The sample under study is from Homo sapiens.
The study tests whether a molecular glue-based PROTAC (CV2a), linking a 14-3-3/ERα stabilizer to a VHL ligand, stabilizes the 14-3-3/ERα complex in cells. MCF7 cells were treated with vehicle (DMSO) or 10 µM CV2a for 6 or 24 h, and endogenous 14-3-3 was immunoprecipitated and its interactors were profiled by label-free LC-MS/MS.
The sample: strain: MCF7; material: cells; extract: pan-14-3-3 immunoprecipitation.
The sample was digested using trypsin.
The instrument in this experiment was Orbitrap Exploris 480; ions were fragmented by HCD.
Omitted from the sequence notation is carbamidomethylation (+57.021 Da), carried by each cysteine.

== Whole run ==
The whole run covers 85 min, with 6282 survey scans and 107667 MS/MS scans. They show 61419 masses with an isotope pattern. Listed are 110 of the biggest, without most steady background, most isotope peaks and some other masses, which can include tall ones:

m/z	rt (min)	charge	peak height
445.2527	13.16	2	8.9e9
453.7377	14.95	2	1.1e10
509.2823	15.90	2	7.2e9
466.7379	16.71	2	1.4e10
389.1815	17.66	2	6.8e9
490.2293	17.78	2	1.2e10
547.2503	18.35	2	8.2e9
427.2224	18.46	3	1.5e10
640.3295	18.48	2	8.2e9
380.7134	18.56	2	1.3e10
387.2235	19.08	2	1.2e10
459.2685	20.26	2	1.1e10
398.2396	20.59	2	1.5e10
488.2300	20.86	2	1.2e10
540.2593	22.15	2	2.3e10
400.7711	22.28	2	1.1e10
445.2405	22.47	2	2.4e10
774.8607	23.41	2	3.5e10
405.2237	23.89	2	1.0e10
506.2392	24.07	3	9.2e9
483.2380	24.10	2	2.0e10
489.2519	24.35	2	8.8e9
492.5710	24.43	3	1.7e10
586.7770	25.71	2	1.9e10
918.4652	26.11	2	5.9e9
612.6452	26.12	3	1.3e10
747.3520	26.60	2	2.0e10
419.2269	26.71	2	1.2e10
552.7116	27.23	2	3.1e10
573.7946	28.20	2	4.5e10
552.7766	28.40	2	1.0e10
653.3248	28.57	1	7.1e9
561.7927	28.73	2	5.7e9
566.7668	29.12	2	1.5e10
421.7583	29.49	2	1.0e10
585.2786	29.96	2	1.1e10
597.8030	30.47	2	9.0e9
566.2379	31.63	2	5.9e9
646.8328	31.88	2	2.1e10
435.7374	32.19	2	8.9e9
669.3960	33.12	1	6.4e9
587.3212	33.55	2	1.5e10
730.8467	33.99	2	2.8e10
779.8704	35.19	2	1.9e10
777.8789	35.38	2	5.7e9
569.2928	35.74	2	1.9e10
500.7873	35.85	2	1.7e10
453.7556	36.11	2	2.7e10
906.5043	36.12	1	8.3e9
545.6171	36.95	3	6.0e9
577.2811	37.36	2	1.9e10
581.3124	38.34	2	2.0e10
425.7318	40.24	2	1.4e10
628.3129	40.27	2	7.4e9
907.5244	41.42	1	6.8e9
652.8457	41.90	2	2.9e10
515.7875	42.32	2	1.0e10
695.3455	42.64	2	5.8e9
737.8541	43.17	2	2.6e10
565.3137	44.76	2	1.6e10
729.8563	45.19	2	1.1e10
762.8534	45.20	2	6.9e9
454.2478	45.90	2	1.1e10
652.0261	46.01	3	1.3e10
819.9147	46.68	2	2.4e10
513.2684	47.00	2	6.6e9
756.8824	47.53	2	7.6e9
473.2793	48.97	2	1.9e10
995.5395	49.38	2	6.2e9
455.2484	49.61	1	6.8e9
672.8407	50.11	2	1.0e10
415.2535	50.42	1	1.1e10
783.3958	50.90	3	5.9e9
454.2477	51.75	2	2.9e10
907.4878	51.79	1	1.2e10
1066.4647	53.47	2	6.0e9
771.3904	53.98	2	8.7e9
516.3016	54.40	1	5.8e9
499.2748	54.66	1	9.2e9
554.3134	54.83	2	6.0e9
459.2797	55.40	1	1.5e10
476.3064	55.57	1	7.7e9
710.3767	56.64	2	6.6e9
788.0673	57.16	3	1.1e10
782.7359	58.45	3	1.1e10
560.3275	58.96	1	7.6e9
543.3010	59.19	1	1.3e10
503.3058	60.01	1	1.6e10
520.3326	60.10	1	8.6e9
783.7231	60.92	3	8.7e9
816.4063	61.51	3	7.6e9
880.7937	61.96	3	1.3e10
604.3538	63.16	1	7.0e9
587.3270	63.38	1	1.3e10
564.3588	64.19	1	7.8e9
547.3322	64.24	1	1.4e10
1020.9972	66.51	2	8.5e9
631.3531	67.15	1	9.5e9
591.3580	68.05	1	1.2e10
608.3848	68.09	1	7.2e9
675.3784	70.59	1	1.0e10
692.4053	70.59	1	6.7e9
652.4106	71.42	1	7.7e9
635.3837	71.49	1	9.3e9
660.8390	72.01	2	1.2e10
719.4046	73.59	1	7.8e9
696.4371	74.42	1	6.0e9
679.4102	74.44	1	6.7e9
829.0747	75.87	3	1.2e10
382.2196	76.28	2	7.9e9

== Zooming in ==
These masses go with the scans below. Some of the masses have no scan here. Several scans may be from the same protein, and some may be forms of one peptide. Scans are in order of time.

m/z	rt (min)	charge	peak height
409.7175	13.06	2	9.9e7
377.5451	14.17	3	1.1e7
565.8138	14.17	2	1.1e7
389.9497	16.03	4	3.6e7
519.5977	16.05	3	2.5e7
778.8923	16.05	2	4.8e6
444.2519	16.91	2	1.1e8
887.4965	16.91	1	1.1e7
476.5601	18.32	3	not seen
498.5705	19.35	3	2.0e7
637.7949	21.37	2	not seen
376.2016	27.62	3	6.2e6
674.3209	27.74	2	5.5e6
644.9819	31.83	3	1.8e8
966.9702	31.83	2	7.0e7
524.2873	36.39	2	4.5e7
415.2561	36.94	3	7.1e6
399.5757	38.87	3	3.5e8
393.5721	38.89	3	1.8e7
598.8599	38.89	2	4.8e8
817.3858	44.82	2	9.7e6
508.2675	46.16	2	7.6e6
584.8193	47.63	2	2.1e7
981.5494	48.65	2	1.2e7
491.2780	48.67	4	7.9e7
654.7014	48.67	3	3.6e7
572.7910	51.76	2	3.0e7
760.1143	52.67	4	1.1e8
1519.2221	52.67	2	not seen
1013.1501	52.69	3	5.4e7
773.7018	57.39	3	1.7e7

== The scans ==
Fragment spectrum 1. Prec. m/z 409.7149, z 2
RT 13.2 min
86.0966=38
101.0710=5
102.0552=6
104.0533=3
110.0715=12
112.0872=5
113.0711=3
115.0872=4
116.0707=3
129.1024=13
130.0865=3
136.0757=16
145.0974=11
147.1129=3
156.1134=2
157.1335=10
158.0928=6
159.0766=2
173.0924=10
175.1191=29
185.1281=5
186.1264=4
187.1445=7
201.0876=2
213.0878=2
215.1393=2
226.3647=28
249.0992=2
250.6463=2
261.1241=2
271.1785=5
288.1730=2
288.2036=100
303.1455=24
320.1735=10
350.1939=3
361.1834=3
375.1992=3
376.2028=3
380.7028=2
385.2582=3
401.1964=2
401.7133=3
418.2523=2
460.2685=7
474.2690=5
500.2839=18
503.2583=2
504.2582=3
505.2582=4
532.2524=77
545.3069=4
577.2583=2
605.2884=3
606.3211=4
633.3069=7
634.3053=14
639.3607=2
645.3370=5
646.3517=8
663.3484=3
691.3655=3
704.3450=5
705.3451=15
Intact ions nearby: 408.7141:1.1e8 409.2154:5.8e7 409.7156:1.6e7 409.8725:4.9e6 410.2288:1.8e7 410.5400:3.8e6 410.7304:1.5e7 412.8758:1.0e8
Annotated peaks:
  175.12 y1+
  288.20 y2+
  474.27 y4+
  634.31 y5+
  705.35 y6+
  185.13 b2+
  158.09 y1-NH3+
  271.18 y2-NH3+
  157.13 a2+
  401.20 precursor-NH3++
  86.10 imm. L/I
  112.09 imm. R-NH3
ID: LACADIR, very likely, 85%
Protein: Olfactory receptor 10Q1 (OR10Q1, Q8NGQ4)

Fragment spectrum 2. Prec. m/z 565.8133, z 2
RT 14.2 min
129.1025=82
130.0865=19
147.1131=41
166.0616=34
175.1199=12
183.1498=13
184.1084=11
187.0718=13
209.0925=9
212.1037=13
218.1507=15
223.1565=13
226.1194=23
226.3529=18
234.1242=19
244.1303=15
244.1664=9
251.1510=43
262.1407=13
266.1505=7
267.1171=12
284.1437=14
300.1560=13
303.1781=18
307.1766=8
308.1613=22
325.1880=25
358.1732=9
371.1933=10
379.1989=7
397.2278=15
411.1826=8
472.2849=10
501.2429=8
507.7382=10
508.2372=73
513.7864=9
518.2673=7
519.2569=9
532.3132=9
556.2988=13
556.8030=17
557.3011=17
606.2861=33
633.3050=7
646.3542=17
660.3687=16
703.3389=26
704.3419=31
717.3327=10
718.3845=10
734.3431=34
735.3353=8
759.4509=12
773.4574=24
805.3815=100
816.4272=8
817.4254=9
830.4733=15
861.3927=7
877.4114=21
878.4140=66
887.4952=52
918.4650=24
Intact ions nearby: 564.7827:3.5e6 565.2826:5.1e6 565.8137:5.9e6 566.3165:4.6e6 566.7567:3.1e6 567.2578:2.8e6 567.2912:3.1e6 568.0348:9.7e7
Annotated peaks:
  147.11 y1+
  218.15 y2+
  532.31 y5+
  660.37 y6+
  773.46 y7+
  887.50 y8+
  244.13 b2+
  358.17 b3+
  129.10 y1-H2O+
  130.09 y1-NH3+
  226.12 b2-H2O+
  556.80 precursor-H2O++
  557.30 precursor-NH3++
ID: DKNLQNSLAK, near certain, 99%
Protein: Unconventional myosin-Vc (MYO5C, Q9NQX4)
Further peaks fit a co-eluting peptide: NPIAQSTDGAR, 2+, precursor 565.28. Ions: y1+ 175.12, b2+ 212.10, y3+ 303.18, b3+ 325.19, y5+ 519.26, y6+ 606.29, y7+ 734.34, y8+ 805.38, y9+ 918.47

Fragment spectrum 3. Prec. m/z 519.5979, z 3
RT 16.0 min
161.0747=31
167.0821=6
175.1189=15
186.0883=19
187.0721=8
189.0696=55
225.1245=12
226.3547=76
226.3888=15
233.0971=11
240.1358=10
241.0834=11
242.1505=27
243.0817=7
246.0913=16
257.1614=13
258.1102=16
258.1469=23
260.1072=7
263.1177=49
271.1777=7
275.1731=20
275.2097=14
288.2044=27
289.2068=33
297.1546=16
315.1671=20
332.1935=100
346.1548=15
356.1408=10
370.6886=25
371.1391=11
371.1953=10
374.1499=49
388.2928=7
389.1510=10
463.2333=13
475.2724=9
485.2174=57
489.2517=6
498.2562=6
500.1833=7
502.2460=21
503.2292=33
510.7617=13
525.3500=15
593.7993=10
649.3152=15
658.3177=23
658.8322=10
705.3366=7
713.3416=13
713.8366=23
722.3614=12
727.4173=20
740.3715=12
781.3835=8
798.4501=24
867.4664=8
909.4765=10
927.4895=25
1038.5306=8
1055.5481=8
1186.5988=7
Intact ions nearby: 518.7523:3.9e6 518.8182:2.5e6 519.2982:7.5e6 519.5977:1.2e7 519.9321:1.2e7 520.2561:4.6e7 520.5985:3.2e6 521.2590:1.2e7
Annotated peaks:
  275.21 y2+
  388.29 y3+
  525.35 y4+
  727.42 y6+
  798.45 y7+
  927.49 y8+
  1055.55 y9+
  1186.60 y10+
  593.80 y10++
  658.32 y11++
  722.36 y12++
  242.15 b2+
  371.20 b3+
  909.48 y8-H2O+
  1038.53 y9-NH3+
  649.32 y11-H2O++
  713.34 y12-H2O++
  713.84 y12-NH3++
  225.12 b2-NH3+
  371.14 int QEM-H2O
  389.15 int QEM
ID: IQEMQEASDHLKK, near certain, 99%
Protein: Unconventional myosin-Vc (MYO5C, Q9NQX4)

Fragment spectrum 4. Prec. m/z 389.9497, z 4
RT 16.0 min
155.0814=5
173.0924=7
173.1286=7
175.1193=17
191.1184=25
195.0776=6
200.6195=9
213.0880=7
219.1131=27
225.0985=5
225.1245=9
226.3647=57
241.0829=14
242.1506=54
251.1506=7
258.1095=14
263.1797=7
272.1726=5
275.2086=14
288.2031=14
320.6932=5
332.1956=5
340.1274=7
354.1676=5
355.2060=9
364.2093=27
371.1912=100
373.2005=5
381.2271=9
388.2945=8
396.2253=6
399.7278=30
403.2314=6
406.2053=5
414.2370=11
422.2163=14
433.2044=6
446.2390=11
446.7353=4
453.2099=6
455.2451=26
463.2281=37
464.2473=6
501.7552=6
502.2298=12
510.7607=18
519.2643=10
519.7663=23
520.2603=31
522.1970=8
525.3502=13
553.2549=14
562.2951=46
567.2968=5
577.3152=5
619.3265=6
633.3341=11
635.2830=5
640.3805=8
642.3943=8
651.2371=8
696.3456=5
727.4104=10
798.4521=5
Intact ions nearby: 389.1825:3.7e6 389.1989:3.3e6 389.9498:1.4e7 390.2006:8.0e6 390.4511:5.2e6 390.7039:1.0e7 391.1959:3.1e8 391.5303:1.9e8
The same neutral mass as scan 3, at another charge and at about the same time. Shared peaks include scan 3's b2+, b3+, y2+, y3+, y4+, y6+ and y7+.
Annotated peaks:
  275.21 y2+
  388.29 y3+
  525.35 y4+
  263.18 y4++
  640.38 y5+
  320.69 y5++
  727.41 y6+
  364.21 y6++
  798.45 y7+
  399.73 y7++
  464.25 y8++
  242.15 b2+
  371.19 b3+
  502.23 b4+
  355.21 y6-H2O++
  455.25 y8-H2O++
  519.77 y9-NH3++
  225.12 b2-NH3+
  354.17 b3-NH3+
  251.15 int HL
  258.11 int QE
  340.13 int SDH
  453.21 int SDHL
ID: IQEMQEASDHLKK, near certain, 99%
Protein: Unconventional myosin-Vc (MYO5C, Q9NQX4)

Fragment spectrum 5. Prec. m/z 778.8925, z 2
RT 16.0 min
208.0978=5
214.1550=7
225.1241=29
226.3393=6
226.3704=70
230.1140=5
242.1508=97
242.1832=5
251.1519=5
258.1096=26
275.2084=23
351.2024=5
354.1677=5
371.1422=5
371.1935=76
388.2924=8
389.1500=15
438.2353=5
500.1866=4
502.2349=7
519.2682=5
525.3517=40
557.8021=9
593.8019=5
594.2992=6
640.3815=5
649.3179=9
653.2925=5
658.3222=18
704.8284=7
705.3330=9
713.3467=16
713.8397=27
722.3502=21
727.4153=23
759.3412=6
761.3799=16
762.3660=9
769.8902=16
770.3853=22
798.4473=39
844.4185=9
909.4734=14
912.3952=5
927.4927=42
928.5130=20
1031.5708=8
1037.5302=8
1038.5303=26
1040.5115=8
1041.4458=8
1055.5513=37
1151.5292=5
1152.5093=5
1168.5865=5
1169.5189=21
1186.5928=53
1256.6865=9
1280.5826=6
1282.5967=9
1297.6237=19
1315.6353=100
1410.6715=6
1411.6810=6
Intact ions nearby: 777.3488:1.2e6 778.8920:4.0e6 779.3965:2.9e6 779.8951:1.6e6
The same neutral mass as scan 4, at another charge and at about the same time. The peaks in common include scan 4's b3+, b4+, y2+, y3+, y4+, y5+, y6+ and y7+.
Annotated peaks:
  275.21 y2+
  388.29 y3+
  525.35 y4+
  640.38 y5+
  727.42 y6+
  798.45 y7+
  927.49 y8+
  1055.55 y9+
  1186.59 y10+
  593.80 y10++
  1315.64 y11+
  658.32 y11++
  722.35 y12++
  242.15 b2+
  371.19 b3+
  502.23 b4+
  759.34 b6+
  1410.67 b12+
  909.47 y8-H2O+
  1038.53 y9-NH3+
  1168.59 y10-H2O+
  1297.62 y11-H2O+
  649.32 y11-H2O++
  713.35 y12-H2O++
  713.84 y12-NH3++
  225.12 b2-NH3+
  354.17 b3-NH3+
  214.16 a2+
  769.89 precursor-H2O++
  770.39 precursor-NH3++
  230.11 int QE-CO
  251.15 int HL
  258.11 int QE
  371.14 int QEM-H2O
  389.15 int QEM
  594.30 y10++ isotope
  1411.68 b12+ isotope
ID: IQEMQEASDHLKK, near certain, 99%
Protein: Unconventional myosin-Vc (MYO5C, Q9NQX4)

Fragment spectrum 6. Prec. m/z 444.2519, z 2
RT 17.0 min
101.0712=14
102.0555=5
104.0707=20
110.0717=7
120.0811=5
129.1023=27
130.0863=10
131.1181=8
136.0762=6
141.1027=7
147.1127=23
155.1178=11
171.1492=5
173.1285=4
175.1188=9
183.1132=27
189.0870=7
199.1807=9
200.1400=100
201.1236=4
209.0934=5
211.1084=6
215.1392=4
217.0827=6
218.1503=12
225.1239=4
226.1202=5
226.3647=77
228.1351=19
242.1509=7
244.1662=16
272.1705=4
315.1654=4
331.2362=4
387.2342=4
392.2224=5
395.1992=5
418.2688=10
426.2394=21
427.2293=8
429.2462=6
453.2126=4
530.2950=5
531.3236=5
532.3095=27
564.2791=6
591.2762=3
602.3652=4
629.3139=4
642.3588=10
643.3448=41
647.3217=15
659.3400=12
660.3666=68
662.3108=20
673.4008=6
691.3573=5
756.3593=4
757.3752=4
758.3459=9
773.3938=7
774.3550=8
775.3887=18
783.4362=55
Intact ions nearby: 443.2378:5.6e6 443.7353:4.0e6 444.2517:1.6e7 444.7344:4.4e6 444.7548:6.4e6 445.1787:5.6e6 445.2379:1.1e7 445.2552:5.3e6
Relative to scan 2, the neutral mass is about 243.12 Da lighter. Recurring here: scan 2's y1+, y2+, y5+ and y6+.
Annotated peaks:
  147.11 y1+
  218.15 y2+
  331.24 y3+
  418.27 y4+
  532.31 y5+
  660.37 y6+
  387.23 y7++
  228.14 b2+
  129.10 y1-H2O+
  130.09 y1-NH3+
  201.12 y2-NH3+
  642.36 y6-H2O+
  643.34 y6-NH3+
  211.11 b2-NH3+
  453.21 b4-NH3+
  200.14 a2+
  315.17 int NSL
  101.07 imm. Q
ID: NLQNSLAK, near certain, 99%
Protein: Unconventional myosin-Vc (MYO5C, Q9NQX4)

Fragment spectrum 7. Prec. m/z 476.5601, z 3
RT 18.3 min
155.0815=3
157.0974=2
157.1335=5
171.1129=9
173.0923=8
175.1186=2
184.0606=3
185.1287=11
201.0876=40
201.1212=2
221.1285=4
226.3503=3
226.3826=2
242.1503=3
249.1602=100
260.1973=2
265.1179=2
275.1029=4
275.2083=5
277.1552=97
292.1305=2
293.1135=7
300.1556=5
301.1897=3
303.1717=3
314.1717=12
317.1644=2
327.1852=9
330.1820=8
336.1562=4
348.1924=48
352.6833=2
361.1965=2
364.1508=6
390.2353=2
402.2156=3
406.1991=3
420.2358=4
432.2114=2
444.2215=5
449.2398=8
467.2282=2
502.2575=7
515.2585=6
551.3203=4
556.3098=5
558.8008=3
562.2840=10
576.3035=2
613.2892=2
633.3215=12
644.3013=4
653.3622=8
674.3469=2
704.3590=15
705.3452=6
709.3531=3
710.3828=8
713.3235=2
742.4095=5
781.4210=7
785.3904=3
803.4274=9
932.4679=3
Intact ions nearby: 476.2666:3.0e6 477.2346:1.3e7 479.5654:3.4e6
Annotated peaks:
  175.12 y1+
  467.23 y3+
  709.35 y5+
  613.29 y10++
ID: TTDSDAKEIYER, very likely, 90%
Protein: Unconventional myosin-Vc (MYO5C, Q9NQX4)
Further peaks fit a co-eluting peptide: GLAGPPASPGK, 2+, precursor 476.27. Ions: b2+ 171.11, b3+ 242.15, y3+ 301.19, y6+ 556.31, y7+ 653.36, y8+ 710.38, y9+ 781.42

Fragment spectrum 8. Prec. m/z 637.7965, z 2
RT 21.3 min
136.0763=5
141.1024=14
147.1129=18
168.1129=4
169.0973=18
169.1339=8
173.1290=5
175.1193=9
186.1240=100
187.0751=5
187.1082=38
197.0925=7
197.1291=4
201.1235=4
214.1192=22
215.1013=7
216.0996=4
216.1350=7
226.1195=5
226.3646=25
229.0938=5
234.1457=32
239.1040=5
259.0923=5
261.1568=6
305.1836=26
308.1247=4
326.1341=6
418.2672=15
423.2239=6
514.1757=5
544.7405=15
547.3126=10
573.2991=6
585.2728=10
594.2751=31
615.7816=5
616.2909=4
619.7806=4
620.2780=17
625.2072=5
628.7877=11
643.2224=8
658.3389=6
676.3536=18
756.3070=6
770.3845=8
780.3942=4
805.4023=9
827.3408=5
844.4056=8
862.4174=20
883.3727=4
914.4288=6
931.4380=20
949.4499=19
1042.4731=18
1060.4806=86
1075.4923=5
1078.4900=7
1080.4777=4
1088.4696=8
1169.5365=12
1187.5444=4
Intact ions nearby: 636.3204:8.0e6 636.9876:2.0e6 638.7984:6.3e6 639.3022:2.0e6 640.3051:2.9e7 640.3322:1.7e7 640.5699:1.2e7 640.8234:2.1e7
Annotated peaks:
  147.11 y1+
  234.15 y2+
  305.18 y3+
  418.27 y4+
  547.31 y5+
  676.35 y6+
  805.40 y7+
  862.42 y8+
  949.45 y9+
  1078.49 y10+
  197.09 b2+
  326.13 b3+
  216.14 y2-H2O+
  658.34 y6-H2O+
  844.41 y8-H2O+
  931.44 y9-H2O+
  1060.48 y10-H2O+
  308.12 b3-H2O+
  169.10 a2+
  628.79 precursor-H2O++
  259.09 int EE
ID: N[Ammonia-loss]VESGEEELASK, toss-up, 40%
Protein: Serine/threonine-protein phosphatase PGAM5, mitochondrial (PGAM5, Q96HS1), if the peptide is right

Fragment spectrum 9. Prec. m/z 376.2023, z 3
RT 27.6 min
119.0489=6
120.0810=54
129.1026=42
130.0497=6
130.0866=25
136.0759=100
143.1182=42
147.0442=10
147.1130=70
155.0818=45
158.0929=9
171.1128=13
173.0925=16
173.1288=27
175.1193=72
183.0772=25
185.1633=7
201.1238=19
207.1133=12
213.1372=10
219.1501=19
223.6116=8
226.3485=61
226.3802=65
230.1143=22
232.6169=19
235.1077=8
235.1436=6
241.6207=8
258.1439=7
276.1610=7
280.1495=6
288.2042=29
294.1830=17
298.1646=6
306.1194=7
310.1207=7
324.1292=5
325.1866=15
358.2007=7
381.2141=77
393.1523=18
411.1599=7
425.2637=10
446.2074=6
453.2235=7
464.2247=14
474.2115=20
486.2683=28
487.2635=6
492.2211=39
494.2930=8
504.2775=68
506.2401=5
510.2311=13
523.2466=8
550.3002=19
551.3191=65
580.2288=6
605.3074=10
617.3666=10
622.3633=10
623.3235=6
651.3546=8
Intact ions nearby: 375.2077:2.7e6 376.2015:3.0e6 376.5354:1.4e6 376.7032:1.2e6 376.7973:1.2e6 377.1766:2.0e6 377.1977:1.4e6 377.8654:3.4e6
Annotated peaks:
  175.12 y1+
  288.20 y2+
  504.28 y4+
  617.37 y5+
  324.13 b3+
  411.16 b4+
  510.23 b5+
  623.32 b6+
  158.09 y1-NH3+
  486.27 y4-H2O+
  306.12 b3-H2O+
  393.15 b4-H2O+
  492.22 b5-H2O+
  605.31 b6-H2O+
ID: EGHSVLESLR, very likely, 90%
Protein: Guanine nucleotide exchange factor DBS (MCF2L, O15068)

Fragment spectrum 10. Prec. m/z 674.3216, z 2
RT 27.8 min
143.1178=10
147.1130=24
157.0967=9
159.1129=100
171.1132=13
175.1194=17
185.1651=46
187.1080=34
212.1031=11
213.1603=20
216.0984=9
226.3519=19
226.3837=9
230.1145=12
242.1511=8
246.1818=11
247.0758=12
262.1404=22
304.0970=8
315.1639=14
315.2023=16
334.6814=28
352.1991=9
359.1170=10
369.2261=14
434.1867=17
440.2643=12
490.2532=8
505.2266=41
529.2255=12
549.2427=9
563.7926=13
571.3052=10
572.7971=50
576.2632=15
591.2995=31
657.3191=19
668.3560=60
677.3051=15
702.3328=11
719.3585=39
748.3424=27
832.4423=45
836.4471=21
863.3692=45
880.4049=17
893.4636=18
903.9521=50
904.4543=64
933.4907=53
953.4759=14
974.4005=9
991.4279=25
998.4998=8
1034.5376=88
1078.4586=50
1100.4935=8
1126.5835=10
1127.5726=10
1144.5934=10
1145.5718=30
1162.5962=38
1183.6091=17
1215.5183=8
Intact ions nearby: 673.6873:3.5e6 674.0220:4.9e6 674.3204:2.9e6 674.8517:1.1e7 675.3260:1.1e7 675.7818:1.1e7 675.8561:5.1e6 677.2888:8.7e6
Annotated peaks:
  175.12 y1+
  549.24 y4+
  677.31 y5+
  748.34 y6+
  863.37 y7+
  991.43 y8+
  1078.46 y9+
  157.10 b2+
  974.40 y8-NH3+
ID: VGLSQDAQDQMR, very likely, 90%
Protein: Serine/threonine-protein kinase LATS1 (LATS1, O95835)
Further peaks fit a co-eluting peptide: IVAERPGTNSTGPAPMAPPR, 3+, precursor 673.69. Ions: b2+ 213.16, y3+ 369.23, y4+ 440.26, y5+ 571.31, y6+ 668.36, y8+ 836.45, y9+ 893.46, b11+ 1126.58, b12+ 1183.61

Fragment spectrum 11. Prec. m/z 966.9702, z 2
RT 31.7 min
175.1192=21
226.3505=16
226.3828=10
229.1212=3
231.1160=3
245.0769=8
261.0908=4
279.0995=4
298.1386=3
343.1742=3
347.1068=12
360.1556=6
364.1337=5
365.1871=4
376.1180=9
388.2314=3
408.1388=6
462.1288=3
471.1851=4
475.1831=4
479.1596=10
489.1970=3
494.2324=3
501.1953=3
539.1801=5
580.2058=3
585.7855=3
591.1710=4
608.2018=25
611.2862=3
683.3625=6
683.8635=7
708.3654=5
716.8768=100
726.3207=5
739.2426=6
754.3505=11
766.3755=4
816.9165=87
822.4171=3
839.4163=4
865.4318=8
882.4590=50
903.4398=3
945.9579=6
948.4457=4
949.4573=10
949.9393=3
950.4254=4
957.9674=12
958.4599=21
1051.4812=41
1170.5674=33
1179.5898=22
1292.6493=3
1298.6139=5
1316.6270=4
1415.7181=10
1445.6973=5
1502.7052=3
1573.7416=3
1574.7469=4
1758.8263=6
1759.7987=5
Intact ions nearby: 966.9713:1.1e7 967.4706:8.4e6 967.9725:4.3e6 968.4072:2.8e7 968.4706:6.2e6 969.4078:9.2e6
Annotated peaks:
  175.12 y1+
  882.46 y9+
  1179.59 y12+
  716.88 y14++
  816.92 y16++
  501.20 b6+
  754.35 b8+
  1051.48 b11+
  1316.63 b14+
  1502.71 b15+
  1573.74 b16+
  1758.83 b19+
  343.17 y4-NH3+
  865.43 y9-NH3+
  1415.72 y14-NH3+
  708.37 y14-NH3++
  1298.61 b14-H2O+
  957.97 precursor-H2O++
  958.46 precursor-NH3++
  298.14 int AEP
  1574.75 b16+ isotope
ID: AGGDAEPRPAEPPAWAGGAR, very likely, 90%
Protein: Serine/threonine-protein phosphatase PGAM5, mitochondrial (PGAM5, Q96HS1)

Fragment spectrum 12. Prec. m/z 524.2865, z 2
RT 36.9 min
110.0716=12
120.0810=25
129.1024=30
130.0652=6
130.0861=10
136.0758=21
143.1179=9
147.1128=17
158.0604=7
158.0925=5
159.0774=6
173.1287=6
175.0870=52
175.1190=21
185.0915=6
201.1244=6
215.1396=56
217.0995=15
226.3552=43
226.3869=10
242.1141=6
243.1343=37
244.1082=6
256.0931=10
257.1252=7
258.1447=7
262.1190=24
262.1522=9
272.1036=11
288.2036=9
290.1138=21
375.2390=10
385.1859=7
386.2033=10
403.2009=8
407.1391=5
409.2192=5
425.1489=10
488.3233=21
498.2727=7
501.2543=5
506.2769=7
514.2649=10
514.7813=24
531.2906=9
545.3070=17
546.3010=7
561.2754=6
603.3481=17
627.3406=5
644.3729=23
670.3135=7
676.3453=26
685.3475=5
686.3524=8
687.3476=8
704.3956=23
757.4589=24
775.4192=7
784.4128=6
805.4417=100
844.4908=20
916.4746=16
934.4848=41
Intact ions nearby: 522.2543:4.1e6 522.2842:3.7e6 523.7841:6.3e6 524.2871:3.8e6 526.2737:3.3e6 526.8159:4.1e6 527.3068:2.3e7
Annotated peaks:
  175.12 y1+
  262.15 y2+
  375.24 y3+
  488.32 y4+
  603.35 y5+
  704.40 y6+
  805.44 y7+
  934.48 y8+
  243.13 b2+
  158.09 y1-NH3+
  916.47 y8-H2O+
  215.14 a2+
ID: IETTDIISR, near certain, 99%
Protein: Serine/threonine-protein phosphatase PGAM5, mitochondrial (PGAM5, Q96HS1)

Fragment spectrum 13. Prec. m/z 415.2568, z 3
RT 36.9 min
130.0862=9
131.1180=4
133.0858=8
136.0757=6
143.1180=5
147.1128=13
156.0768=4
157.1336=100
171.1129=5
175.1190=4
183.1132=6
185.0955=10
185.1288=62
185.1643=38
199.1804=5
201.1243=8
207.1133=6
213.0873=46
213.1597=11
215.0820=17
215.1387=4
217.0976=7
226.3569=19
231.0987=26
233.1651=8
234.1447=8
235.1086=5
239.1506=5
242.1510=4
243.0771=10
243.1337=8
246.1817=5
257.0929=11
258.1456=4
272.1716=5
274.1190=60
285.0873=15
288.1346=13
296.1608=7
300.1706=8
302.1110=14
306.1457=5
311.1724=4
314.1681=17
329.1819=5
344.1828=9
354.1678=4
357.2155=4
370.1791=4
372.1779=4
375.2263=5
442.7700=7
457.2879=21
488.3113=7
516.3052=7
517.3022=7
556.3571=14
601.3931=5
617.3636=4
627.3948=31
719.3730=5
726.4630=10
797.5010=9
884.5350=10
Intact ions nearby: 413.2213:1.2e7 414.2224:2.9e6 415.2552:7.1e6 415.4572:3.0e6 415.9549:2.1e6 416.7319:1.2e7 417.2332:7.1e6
Annotated peaks:
  175.12 y1+
  272.17 y2+
  457.29 y4+
  556.36 y5+
  627.39 y6+
  726.46 y7+
  797.50 y8+
  884.54 y9+
  442.77 y9++
  516.31 y10++
  213.16 b2+
  617.36 b6+
  185.16 a2+
  242.15 int AVA
  258.15 int SAV
  288.13 int FSA-H2O
  306.15 int FSA
  329.18 int SAVA
ID: VLFSAVAVGKPR, near certain, 99%
Protein: Serine/threonine-protein phosphatase PGAM5, mitochondrial (PGAM5, Q96HS1)

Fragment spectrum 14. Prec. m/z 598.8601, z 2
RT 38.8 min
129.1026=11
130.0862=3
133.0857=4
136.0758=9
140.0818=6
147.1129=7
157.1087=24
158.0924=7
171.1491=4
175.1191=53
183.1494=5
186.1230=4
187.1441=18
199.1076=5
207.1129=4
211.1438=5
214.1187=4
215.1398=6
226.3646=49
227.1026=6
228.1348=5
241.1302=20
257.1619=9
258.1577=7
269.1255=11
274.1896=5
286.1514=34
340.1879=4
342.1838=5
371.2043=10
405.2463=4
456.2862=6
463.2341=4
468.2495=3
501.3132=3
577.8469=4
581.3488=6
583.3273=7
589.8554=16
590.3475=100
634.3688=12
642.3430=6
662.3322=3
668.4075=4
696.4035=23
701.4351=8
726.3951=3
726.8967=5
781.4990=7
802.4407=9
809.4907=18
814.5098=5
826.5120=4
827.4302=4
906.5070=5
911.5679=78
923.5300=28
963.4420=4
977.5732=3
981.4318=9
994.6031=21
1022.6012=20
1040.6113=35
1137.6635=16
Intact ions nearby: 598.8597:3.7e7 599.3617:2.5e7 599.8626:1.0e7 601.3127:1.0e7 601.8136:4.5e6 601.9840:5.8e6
Annotated peaks:
  175.12 y1+
  274.19 y2+
  501.31 y4+
  701.44 y6+
  814.51 y7+
  911.57 y8+
  456.29 y8++
  1040.61 y9+
  286.15 b2+
  583.33 b5+
  696.40 b6+
  809.49 b7+
  405.25 b7++
  923.53 b8+
  1022.60 b9+
  157.11 y1-H2O+
  158.09 y1-NH3+
  257.16 y2-NH3+
  371.20 y3-NH3+
  269.13 b2-NH3+
  340.19 b6-NH3++
  906.51 b8-NH3+
  258.16 a2+
  668.41 a6+
  781.50 a7+
  994.60 a9+
  589.86 precursor-H2O++
  590.35 precursor-NH3++
  183.15 int PL-CO
  186.12 int NV-CO
  199.11 int EP-CO
  211.14 int PL
  214.12 int NV
  227.10 int EP
  228.13 int IN
ID: REPLSLINVR, near certain, 99%
Protein: Serine/threonine-protein phosphatase PGAM5, mitochondrial (PGAM5, Q96HS1)

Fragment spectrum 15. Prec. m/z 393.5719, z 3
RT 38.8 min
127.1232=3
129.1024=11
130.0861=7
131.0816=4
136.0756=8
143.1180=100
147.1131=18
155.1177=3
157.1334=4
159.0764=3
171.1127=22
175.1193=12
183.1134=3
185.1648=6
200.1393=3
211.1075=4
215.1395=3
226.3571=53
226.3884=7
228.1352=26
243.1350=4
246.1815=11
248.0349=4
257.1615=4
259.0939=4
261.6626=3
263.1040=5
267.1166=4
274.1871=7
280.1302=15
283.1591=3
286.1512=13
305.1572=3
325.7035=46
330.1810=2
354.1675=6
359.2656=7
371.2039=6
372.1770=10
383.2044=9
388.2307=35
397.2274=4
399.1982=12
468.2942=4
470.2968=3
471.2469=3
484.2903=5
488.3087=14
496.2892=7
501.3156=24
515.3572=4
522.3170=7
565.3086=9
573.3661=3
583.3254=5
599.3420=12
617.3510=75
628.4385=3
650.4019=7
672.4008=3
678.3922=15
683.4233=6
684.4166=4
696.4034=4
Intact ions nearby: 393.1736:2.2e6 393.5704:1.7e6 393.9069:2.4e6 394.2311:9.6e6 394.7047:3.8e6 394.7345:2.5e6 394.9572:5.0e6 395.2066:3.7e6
Against scan 14, the neutral mass is about 18.01 Da lighter. Recurring here: scan 14's b2+, y1+, y2+ and y4+. Shifted by that mass: that scan's b5+ to 565.31, b6+ to 678.39, y6+ to 683.42.
Annotated peaks:
  175.12 y1+
  274.19 y2+
  388.23 y3+
  501.32 y4+
  683.42 y6+
  286.15 b2+
  383.20 b3+
  496.29 b4+
  565.31 b5+
  283.16 b5++
  678.39 b6+
  257.16 y2-NH3+
  371.20 y3-NH3+
  484.29 y4-NH3+
  468.29 a4+
  650.40 a6+
ID: REPLS[Dehydrated]LINVR, very likely, 85%
Protein: Serine/threonine-protein phosphatase PGAM5, mitochondrial (PGAM5, Q96HS1)

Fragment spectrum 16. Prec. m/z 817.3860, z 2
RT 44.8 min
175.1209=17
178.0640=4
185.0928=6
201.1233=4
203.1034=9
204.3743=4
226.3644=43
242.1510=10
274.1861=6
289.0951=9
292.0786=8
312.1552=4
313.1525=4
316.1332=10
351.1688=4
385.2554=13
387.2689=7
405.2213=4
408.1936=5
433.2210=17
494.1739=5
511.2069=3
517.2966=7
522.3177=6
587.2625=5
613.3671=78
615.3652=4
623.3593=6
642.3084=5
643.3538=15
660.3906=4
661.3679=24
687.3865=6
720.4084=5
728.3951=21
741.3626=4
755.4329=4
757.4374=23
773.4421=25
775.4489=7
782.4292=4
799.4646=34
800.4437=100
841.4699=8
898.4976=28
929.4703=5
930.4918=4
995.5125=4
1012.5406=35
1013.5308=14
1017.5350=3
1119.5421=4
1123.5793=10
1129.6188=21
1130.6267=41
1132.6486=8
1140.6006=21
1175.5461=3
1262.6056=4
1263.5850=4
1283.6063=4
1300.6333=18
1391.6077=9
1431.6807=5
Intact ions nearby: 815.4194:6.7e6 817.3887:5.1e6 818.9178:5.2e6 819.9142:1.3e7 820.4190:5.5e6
Annotated peaks:
  175.12 y1+
  274.19 y2+
  387.27 y3+
  613.37 y5+
  728.40 y6+
  841.47 y7+
  898.50 y8+
  1012.54 y9+
  1140.60 y10+
  1300.63 y11+
  1431.68 y12+
  203.10 b2+
  494.17 b4+
  995.51 y9-NH3+
  1123.58 y10-NH3+
  1283.61 y11-NH3+
  642.31 y11-NH3++
  185.09 b2-H2O+
  316.13 b3-H2O+
ID: TTMCQNGLDPELVR, near certain, 99%
Protein: Unconventional myosin-Vc (MYO5C, Q9NQX4)

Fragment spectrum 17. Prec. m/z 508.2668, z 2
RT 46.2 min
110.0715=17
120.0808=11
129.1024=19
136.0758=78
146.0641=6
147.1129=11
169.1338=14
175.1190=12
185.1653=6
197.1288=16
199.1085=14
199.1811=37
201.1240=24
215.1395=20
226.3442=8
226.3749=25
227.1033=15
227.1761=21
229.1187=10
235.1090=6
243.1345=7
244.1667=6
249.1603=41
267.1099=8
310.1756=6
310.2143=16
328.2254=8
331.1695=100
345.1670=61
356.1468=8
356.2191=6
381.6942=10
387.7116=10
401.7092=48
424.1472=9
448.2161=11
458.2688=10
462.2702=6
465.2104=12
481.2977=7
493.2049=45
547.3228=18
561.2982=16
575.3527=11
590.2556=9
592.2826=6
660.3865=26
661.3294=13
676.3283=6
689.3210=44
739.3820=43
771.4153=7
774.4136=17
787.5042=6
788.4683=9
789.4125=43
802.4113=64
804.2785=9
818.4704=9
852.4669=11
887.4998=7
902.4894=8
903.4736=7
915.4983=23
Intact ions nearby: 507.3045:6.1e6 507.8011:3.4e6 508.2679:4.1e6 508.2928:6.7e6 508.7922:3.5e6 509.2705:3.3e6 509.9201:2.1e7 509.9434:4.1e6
Annotated peaks:
  147.11 y1+
  310.18 y2+
  739.38 y6+
  852.47 y7+
  465.21 b4+
  129.10 y1-H2O+
  249.16 a2+
  136.08 imm. Y
ID: YLGMLQYK, likely, 75%
Protein: Unconventional myosin-Vc (MYO5C, Q9NQX4), if the peptide is right

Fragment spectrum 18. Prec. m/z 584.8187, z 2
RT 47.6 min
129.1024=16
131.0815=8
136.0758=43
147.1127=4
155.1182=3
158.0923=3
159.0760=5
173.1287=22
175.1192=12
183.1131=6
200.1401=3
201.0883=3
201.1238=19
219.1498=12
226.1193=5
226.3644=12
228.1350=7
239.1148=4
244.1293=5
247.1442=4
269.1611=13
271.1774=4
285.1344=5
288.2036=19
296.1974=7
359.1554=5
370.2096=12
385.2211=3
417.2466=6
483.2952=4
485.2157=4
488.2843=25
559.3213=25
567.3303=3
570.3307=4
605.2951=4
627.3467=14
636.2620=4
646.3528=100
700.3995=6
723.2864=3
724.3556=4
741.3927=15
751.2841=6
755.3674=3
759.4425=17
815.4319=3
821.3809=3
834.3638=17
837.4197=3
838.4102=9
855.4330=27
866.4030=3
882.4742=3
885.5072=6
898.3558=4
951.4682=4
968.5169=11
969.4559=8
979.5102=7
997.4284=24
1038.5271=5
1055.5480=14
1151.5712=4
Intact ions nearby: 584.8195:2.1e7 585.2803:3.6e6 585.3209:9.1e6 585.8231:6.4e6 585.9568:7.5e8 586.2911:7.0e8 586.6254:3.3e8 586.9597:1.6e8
Annotated peaks:
  269.16 y2+
  370.21 y3+
  483.30 y4+
  570.33 y5+
  627.35 y6+
  741.39 y7+
  855.43 y8+
  968.52 y9+
  1055.55 y10+
  201.12 b2+
  837.42 y8-H2O+
  838.41 y8-NH3+
  1038.53 y10-NH3+
  183.11 b2-H2O+
  296.20 b3-H2O+
  882.47 b9-H2O+
  173.13 a2+
ID: LSLNNGSITHL, near certain, 99%
Protein: Serine/threonine-protein phosphatase PGAM5, mitochondrial (PGAM5, Q96HS1)

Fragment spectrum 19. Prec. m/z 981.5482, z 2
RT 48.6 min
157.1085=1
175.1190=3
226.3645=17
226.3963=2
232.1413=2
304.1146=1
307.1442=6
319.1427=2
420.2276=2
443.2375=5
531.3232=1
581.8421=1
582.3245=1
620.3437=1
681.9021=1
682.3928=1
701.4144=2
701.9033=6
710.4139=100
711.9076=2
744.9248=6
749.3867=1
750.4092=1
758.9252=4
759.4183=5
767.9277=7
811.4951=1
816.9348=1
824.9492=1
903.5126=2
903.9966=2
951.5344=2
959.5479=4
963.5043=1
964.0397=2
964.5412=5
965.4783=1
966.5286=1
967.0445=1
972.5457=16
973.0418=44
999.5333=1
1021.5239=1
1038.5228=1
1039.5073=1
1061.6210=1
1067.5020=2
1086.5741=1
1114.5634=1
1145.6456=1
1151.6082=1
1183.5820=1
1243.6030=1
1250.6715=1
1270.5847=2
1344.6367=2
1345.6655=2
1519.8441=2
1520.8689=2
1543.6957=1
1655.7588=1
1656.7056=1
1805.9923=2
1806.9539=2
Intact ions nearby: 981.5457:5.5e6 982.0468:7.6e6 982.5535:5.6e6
Annotated peaks:
  175.12 y1+
  232.14 y2+
  443.24 y4+
  811.50 y7+
  531.32 y9++
  581.84 y10++
  681.90 y12++
  710.41 y13++
  767.93 y14++
  824.95 y15++
  1038.52 b10+
  1151.61 b11+
  1250.67 b12+
  682.39 b13++
  1519.84 b14+
  157.11 y1-H2O+
  1145.65 y10-NH3+
  701.41 y13-H2O++
  701.90 y13-NH3++
  758.93 y14-H2O++
  759.42 y14-NH3++
  972.55 precursor-H2O++
  973.04 precursor-NH3++
ID: LSLNN[Deamidated]GSITHLVIRPNGR, near certain, 99%
Protein: Serine/threonine-protein phosphatase PGAM5, mitochondrial (PGAM5, Q96HS1)

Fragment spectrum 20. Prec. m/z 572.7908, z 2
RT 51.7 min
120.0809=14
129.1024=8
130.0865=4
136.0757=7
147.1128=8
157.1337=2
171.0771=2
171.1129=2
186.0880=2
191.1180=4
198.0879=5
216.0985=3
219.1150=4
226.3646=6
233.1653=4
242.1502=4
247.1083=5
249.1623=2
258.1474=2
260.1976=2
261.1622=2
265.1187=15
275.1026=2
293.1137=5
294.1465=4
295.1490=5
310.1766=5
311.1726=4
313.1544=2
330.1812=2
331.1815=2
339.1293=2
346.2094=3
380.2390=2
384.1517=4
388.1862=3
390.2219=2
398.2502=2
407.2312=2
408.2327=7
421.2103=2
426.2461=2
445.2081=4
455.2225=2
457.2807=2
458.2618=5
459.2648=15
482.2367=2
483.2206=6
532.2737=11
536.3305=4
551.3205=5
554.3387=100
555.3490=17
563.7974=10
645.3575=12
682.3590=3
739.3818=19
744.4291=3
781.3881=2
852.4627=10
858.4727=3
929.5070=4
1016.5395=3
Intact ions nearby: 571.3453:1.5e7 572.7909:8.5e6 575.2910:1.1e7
Annotated peaks:
  147.11 y1+
  310.18 y2+
  551.32 y4+
  682.36 y5+
  739.38 y6+
  852.46 y7+
  293.11 b2+
  129.10 y1-H2O+
  130.09 y1-NH3+
  421.21 y3-NH3+
  275.10 b2-H2O+
  388.19 b3-H2O+
  445.21 b4-H2O+
  265.12 a2+
  136.08 imm. Y
ID: EYLGMLQYK, near certain, 99%
Protein: Unconventional myosin-Vc (MYO5C, Q9NQX4)

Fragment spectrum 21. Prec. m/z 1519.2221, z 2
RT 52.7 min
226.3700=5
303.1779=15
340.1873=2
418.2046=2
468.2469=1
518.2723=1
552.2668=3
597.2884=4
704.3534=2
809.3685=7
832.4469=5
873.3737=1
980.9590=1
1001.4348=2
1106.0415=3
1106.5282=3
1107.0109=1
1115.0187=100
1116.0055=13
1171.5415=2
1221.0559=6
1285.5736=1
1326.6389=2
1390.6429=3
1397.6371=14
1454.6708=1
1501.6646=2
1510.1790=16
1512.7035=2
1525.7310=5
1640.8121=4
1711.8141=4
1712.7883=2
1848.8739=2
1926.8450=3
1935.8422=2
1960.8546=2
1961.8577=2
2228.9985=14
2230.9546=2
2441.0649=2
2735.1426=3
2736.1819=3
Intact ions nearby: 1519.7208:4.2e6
Annotated peaks:
  303.18 y3+
  418.20 y4+
  873.37 y7+
  1001.43 y8+
  1171.54 y10+
  1397.64 y12+
  1525.73 y13+
  1711.81 y14+
  1848.87 y15+
  468.25 b5+
  597.29 b6+
  809.37 b8+
  1326.64 b13+
  1512.70 b14+
  1640.81 b15+
  1106.04 y19-H2O++
  1106.53 y19-NH3++
  340.19 int PIE
  518.27 int PPVSH
  552.27 int PIEPD
  704.35 int PPVSHW
ID: EGAPIEPDPPVSHWKPEAVQYYEDGAR, near certain, 99%
Protein: Serine/threonine-protein phosphatase PGAM5, mitochondrial (PGAM5, Q96HS1)

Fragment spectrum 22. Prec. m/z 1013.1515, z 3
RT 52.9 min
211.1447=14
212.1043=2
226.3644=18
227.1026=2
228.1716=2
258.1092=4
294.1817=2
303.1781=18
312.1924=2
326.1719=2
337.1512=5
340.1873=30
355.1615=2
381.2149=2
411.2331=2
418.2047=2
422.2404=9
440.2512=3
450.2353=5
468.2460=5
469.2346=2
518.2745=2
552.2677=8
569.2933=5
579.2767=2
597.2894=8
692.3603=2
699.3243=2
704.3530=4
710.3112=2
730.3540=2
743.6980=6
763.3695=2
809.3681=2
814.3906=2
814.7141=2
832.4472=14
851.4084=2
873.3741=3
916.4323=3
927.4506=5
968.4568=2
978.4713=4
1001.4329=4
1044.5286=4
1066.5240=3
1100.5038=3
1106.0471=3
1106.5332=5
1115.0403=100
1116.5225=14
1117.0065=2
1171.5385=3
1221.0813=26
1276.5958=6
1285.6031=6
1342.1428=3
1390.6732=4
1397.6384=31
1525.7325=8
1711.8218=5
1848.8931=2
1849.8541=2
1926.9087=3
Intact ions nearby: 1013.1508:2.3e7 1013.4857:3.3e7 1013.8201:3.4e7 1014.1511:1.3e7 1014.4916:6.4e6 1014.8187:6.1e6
The same neutral mass as scan 21, in a different charge state and at about the same time. Recurring here: scan 21's y3+, y4+, y7+, y8+, y10+, y12+, y13+ and y14+.
Annotated peaks:
  303.18 y3+
  418.20 y4+
  710.31 y6+
  873.37 y7+
  1001.43 y8+
  1100.50 y9+
  1171.54 y10+
  1397.64 y12+
  699.32 y12++
  1525.73 y13+
  763.37 y13++
  1711.82 y14+
  968.46 y16++
  1066.52 y18++
  1115.04 y19++
  1221.08 y21++
  1285.60 y22++
  1342.14 y23++
  1390.67 y24++
  927.45 y24+++
  258.11 b3+
  355.16 b4+
  468.25 b5+
  597.29 b6+
  809.37 b8+
  916.43 y15-NH3++
  1106.53 y19-NH3++
  1276.60 y22-H2O++
  337.15 b4-H2O+
  450.24 b5-H2O+
  579.28 b6-H2O+
  440.25 a5+
  569.29 a6+
  211.14 int PI
  227.10 int EP
  294.18 int PPV
  340.19 int PIE
  381.21 int PPVS
  518.27 int PPVSH
  552.27 int PIEPD
  704.35 int PPVSHW
ID: EGAPIEPDPPVSHWKPEAVQYYEDGAR, near certain, 99%
Protein: Serine/threonine-protein phosphatase PGAM5, mitochondrial (PGAM5, Q96HS1)

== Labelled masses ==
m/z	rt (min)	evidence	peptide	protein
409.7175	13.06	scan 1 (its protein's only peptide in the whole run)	LACADIR	OR10Q1 (rests on one peptide)
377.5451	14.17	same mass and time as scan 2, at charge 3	DKNLQNSLAK	MYO5C
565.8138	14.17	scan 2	DKNLQNSLAK	MYO5C
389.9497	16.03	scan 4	IQEMQEASDHLKK	MYO5C
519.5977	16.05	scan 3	IQEMQEASDHLKK	MYO5C
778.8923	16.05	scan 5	IQEMQEASDHLKK	MYO5C
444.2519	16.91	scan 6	NLQNSLAK	MYO5C
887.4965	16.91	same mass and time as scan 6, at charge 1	NLQNSLAK	MYO5C
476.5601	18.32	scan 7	TTDSDAKEIYER	MYO5C
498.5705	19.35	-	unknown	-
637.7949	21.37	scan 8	N[Ammonia-loss]VESGEEELASK (only a guess)	PGAM5, if the peptide is right
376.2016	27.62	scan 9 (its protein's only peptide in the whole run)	EGHSVLESLR	MCF2L (rests on one peptide)
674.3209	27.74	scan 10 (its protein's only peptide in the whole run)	VGLSQDAQDQMR	LATS1 (rests on one peptide)
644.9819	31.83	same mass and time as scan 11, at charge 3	AGGDAEPRPAEPPAWAGGAR	PGAM5
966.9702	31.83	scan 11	AGGDAEPRPAEPPAWAGGAR	PGAM5
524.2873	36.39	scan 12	IETTDIISR	PGAM5
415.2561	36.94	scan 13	VLFSAVAVGKPR	PGAM5
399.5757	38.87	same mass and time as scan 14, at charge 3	REPLSLINVR	PGAM5
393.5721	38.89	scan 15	REPLS[Dehydrated]LINVR	PGAM5
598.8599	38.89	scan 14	REPLSLINVR	PGAM5
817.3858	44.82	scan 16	TTMCQNGLDPELVR	MYO5C
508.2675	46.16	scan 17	YLGMLQYK (uncertain)	MYO5C, if the peptide is right
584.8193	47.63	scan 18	LSLNNGSITHL	PGAM5
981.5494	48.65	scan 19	LSLNN[Deamidated]GSITHLVIRPNGR	PGAM5
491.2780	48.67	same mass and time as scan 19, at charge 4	LSLNN[Deamidated]GSITHLVIRPNGR	PGAM5
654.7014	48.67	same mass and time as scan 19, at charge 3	LSLNN[Deamidated]GSITHLVIRPNGR	PGAM5
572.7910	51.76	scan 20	EYLGMLQYK	MYO5C
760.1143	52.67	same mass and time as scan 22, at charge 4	EGAPIEPDPPVSHWKPEAVQYYEDGAR	PGAM5
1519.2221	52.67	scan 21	EGAPIEPDPPVSHWKPEAVQYYEDGAR	PGAM5
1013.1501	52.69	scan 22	EGAPIEPDPPVSHWKPEAVQYYEDGAR	PGAM5
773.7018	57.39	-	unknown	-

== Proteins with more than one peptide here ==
- Scans 2, 3, 4, 5, 6, 7, 16 and 20: 6 peptides of Unconventional myosin-Vc (MYO5C, Q9NQX4). These scans cover residues 1282-1294, 1359-1367, 1560-1573, 1619-1628 and 1646-1657 of its 1742 residues. Scan 17 may belong here too.
- Scans 11, 12, 13, 14, 15, 18, 19, 21 and 22: 7 peptides of Serine/threonine-protein phosphatase PGAM5, mitochondrial (PGAM5, Q96HS1). These scans cover residues 21-52, 65-74, 154-162, 177-203 and 252-269 of its 289 residues. Scan 8 may belong here too.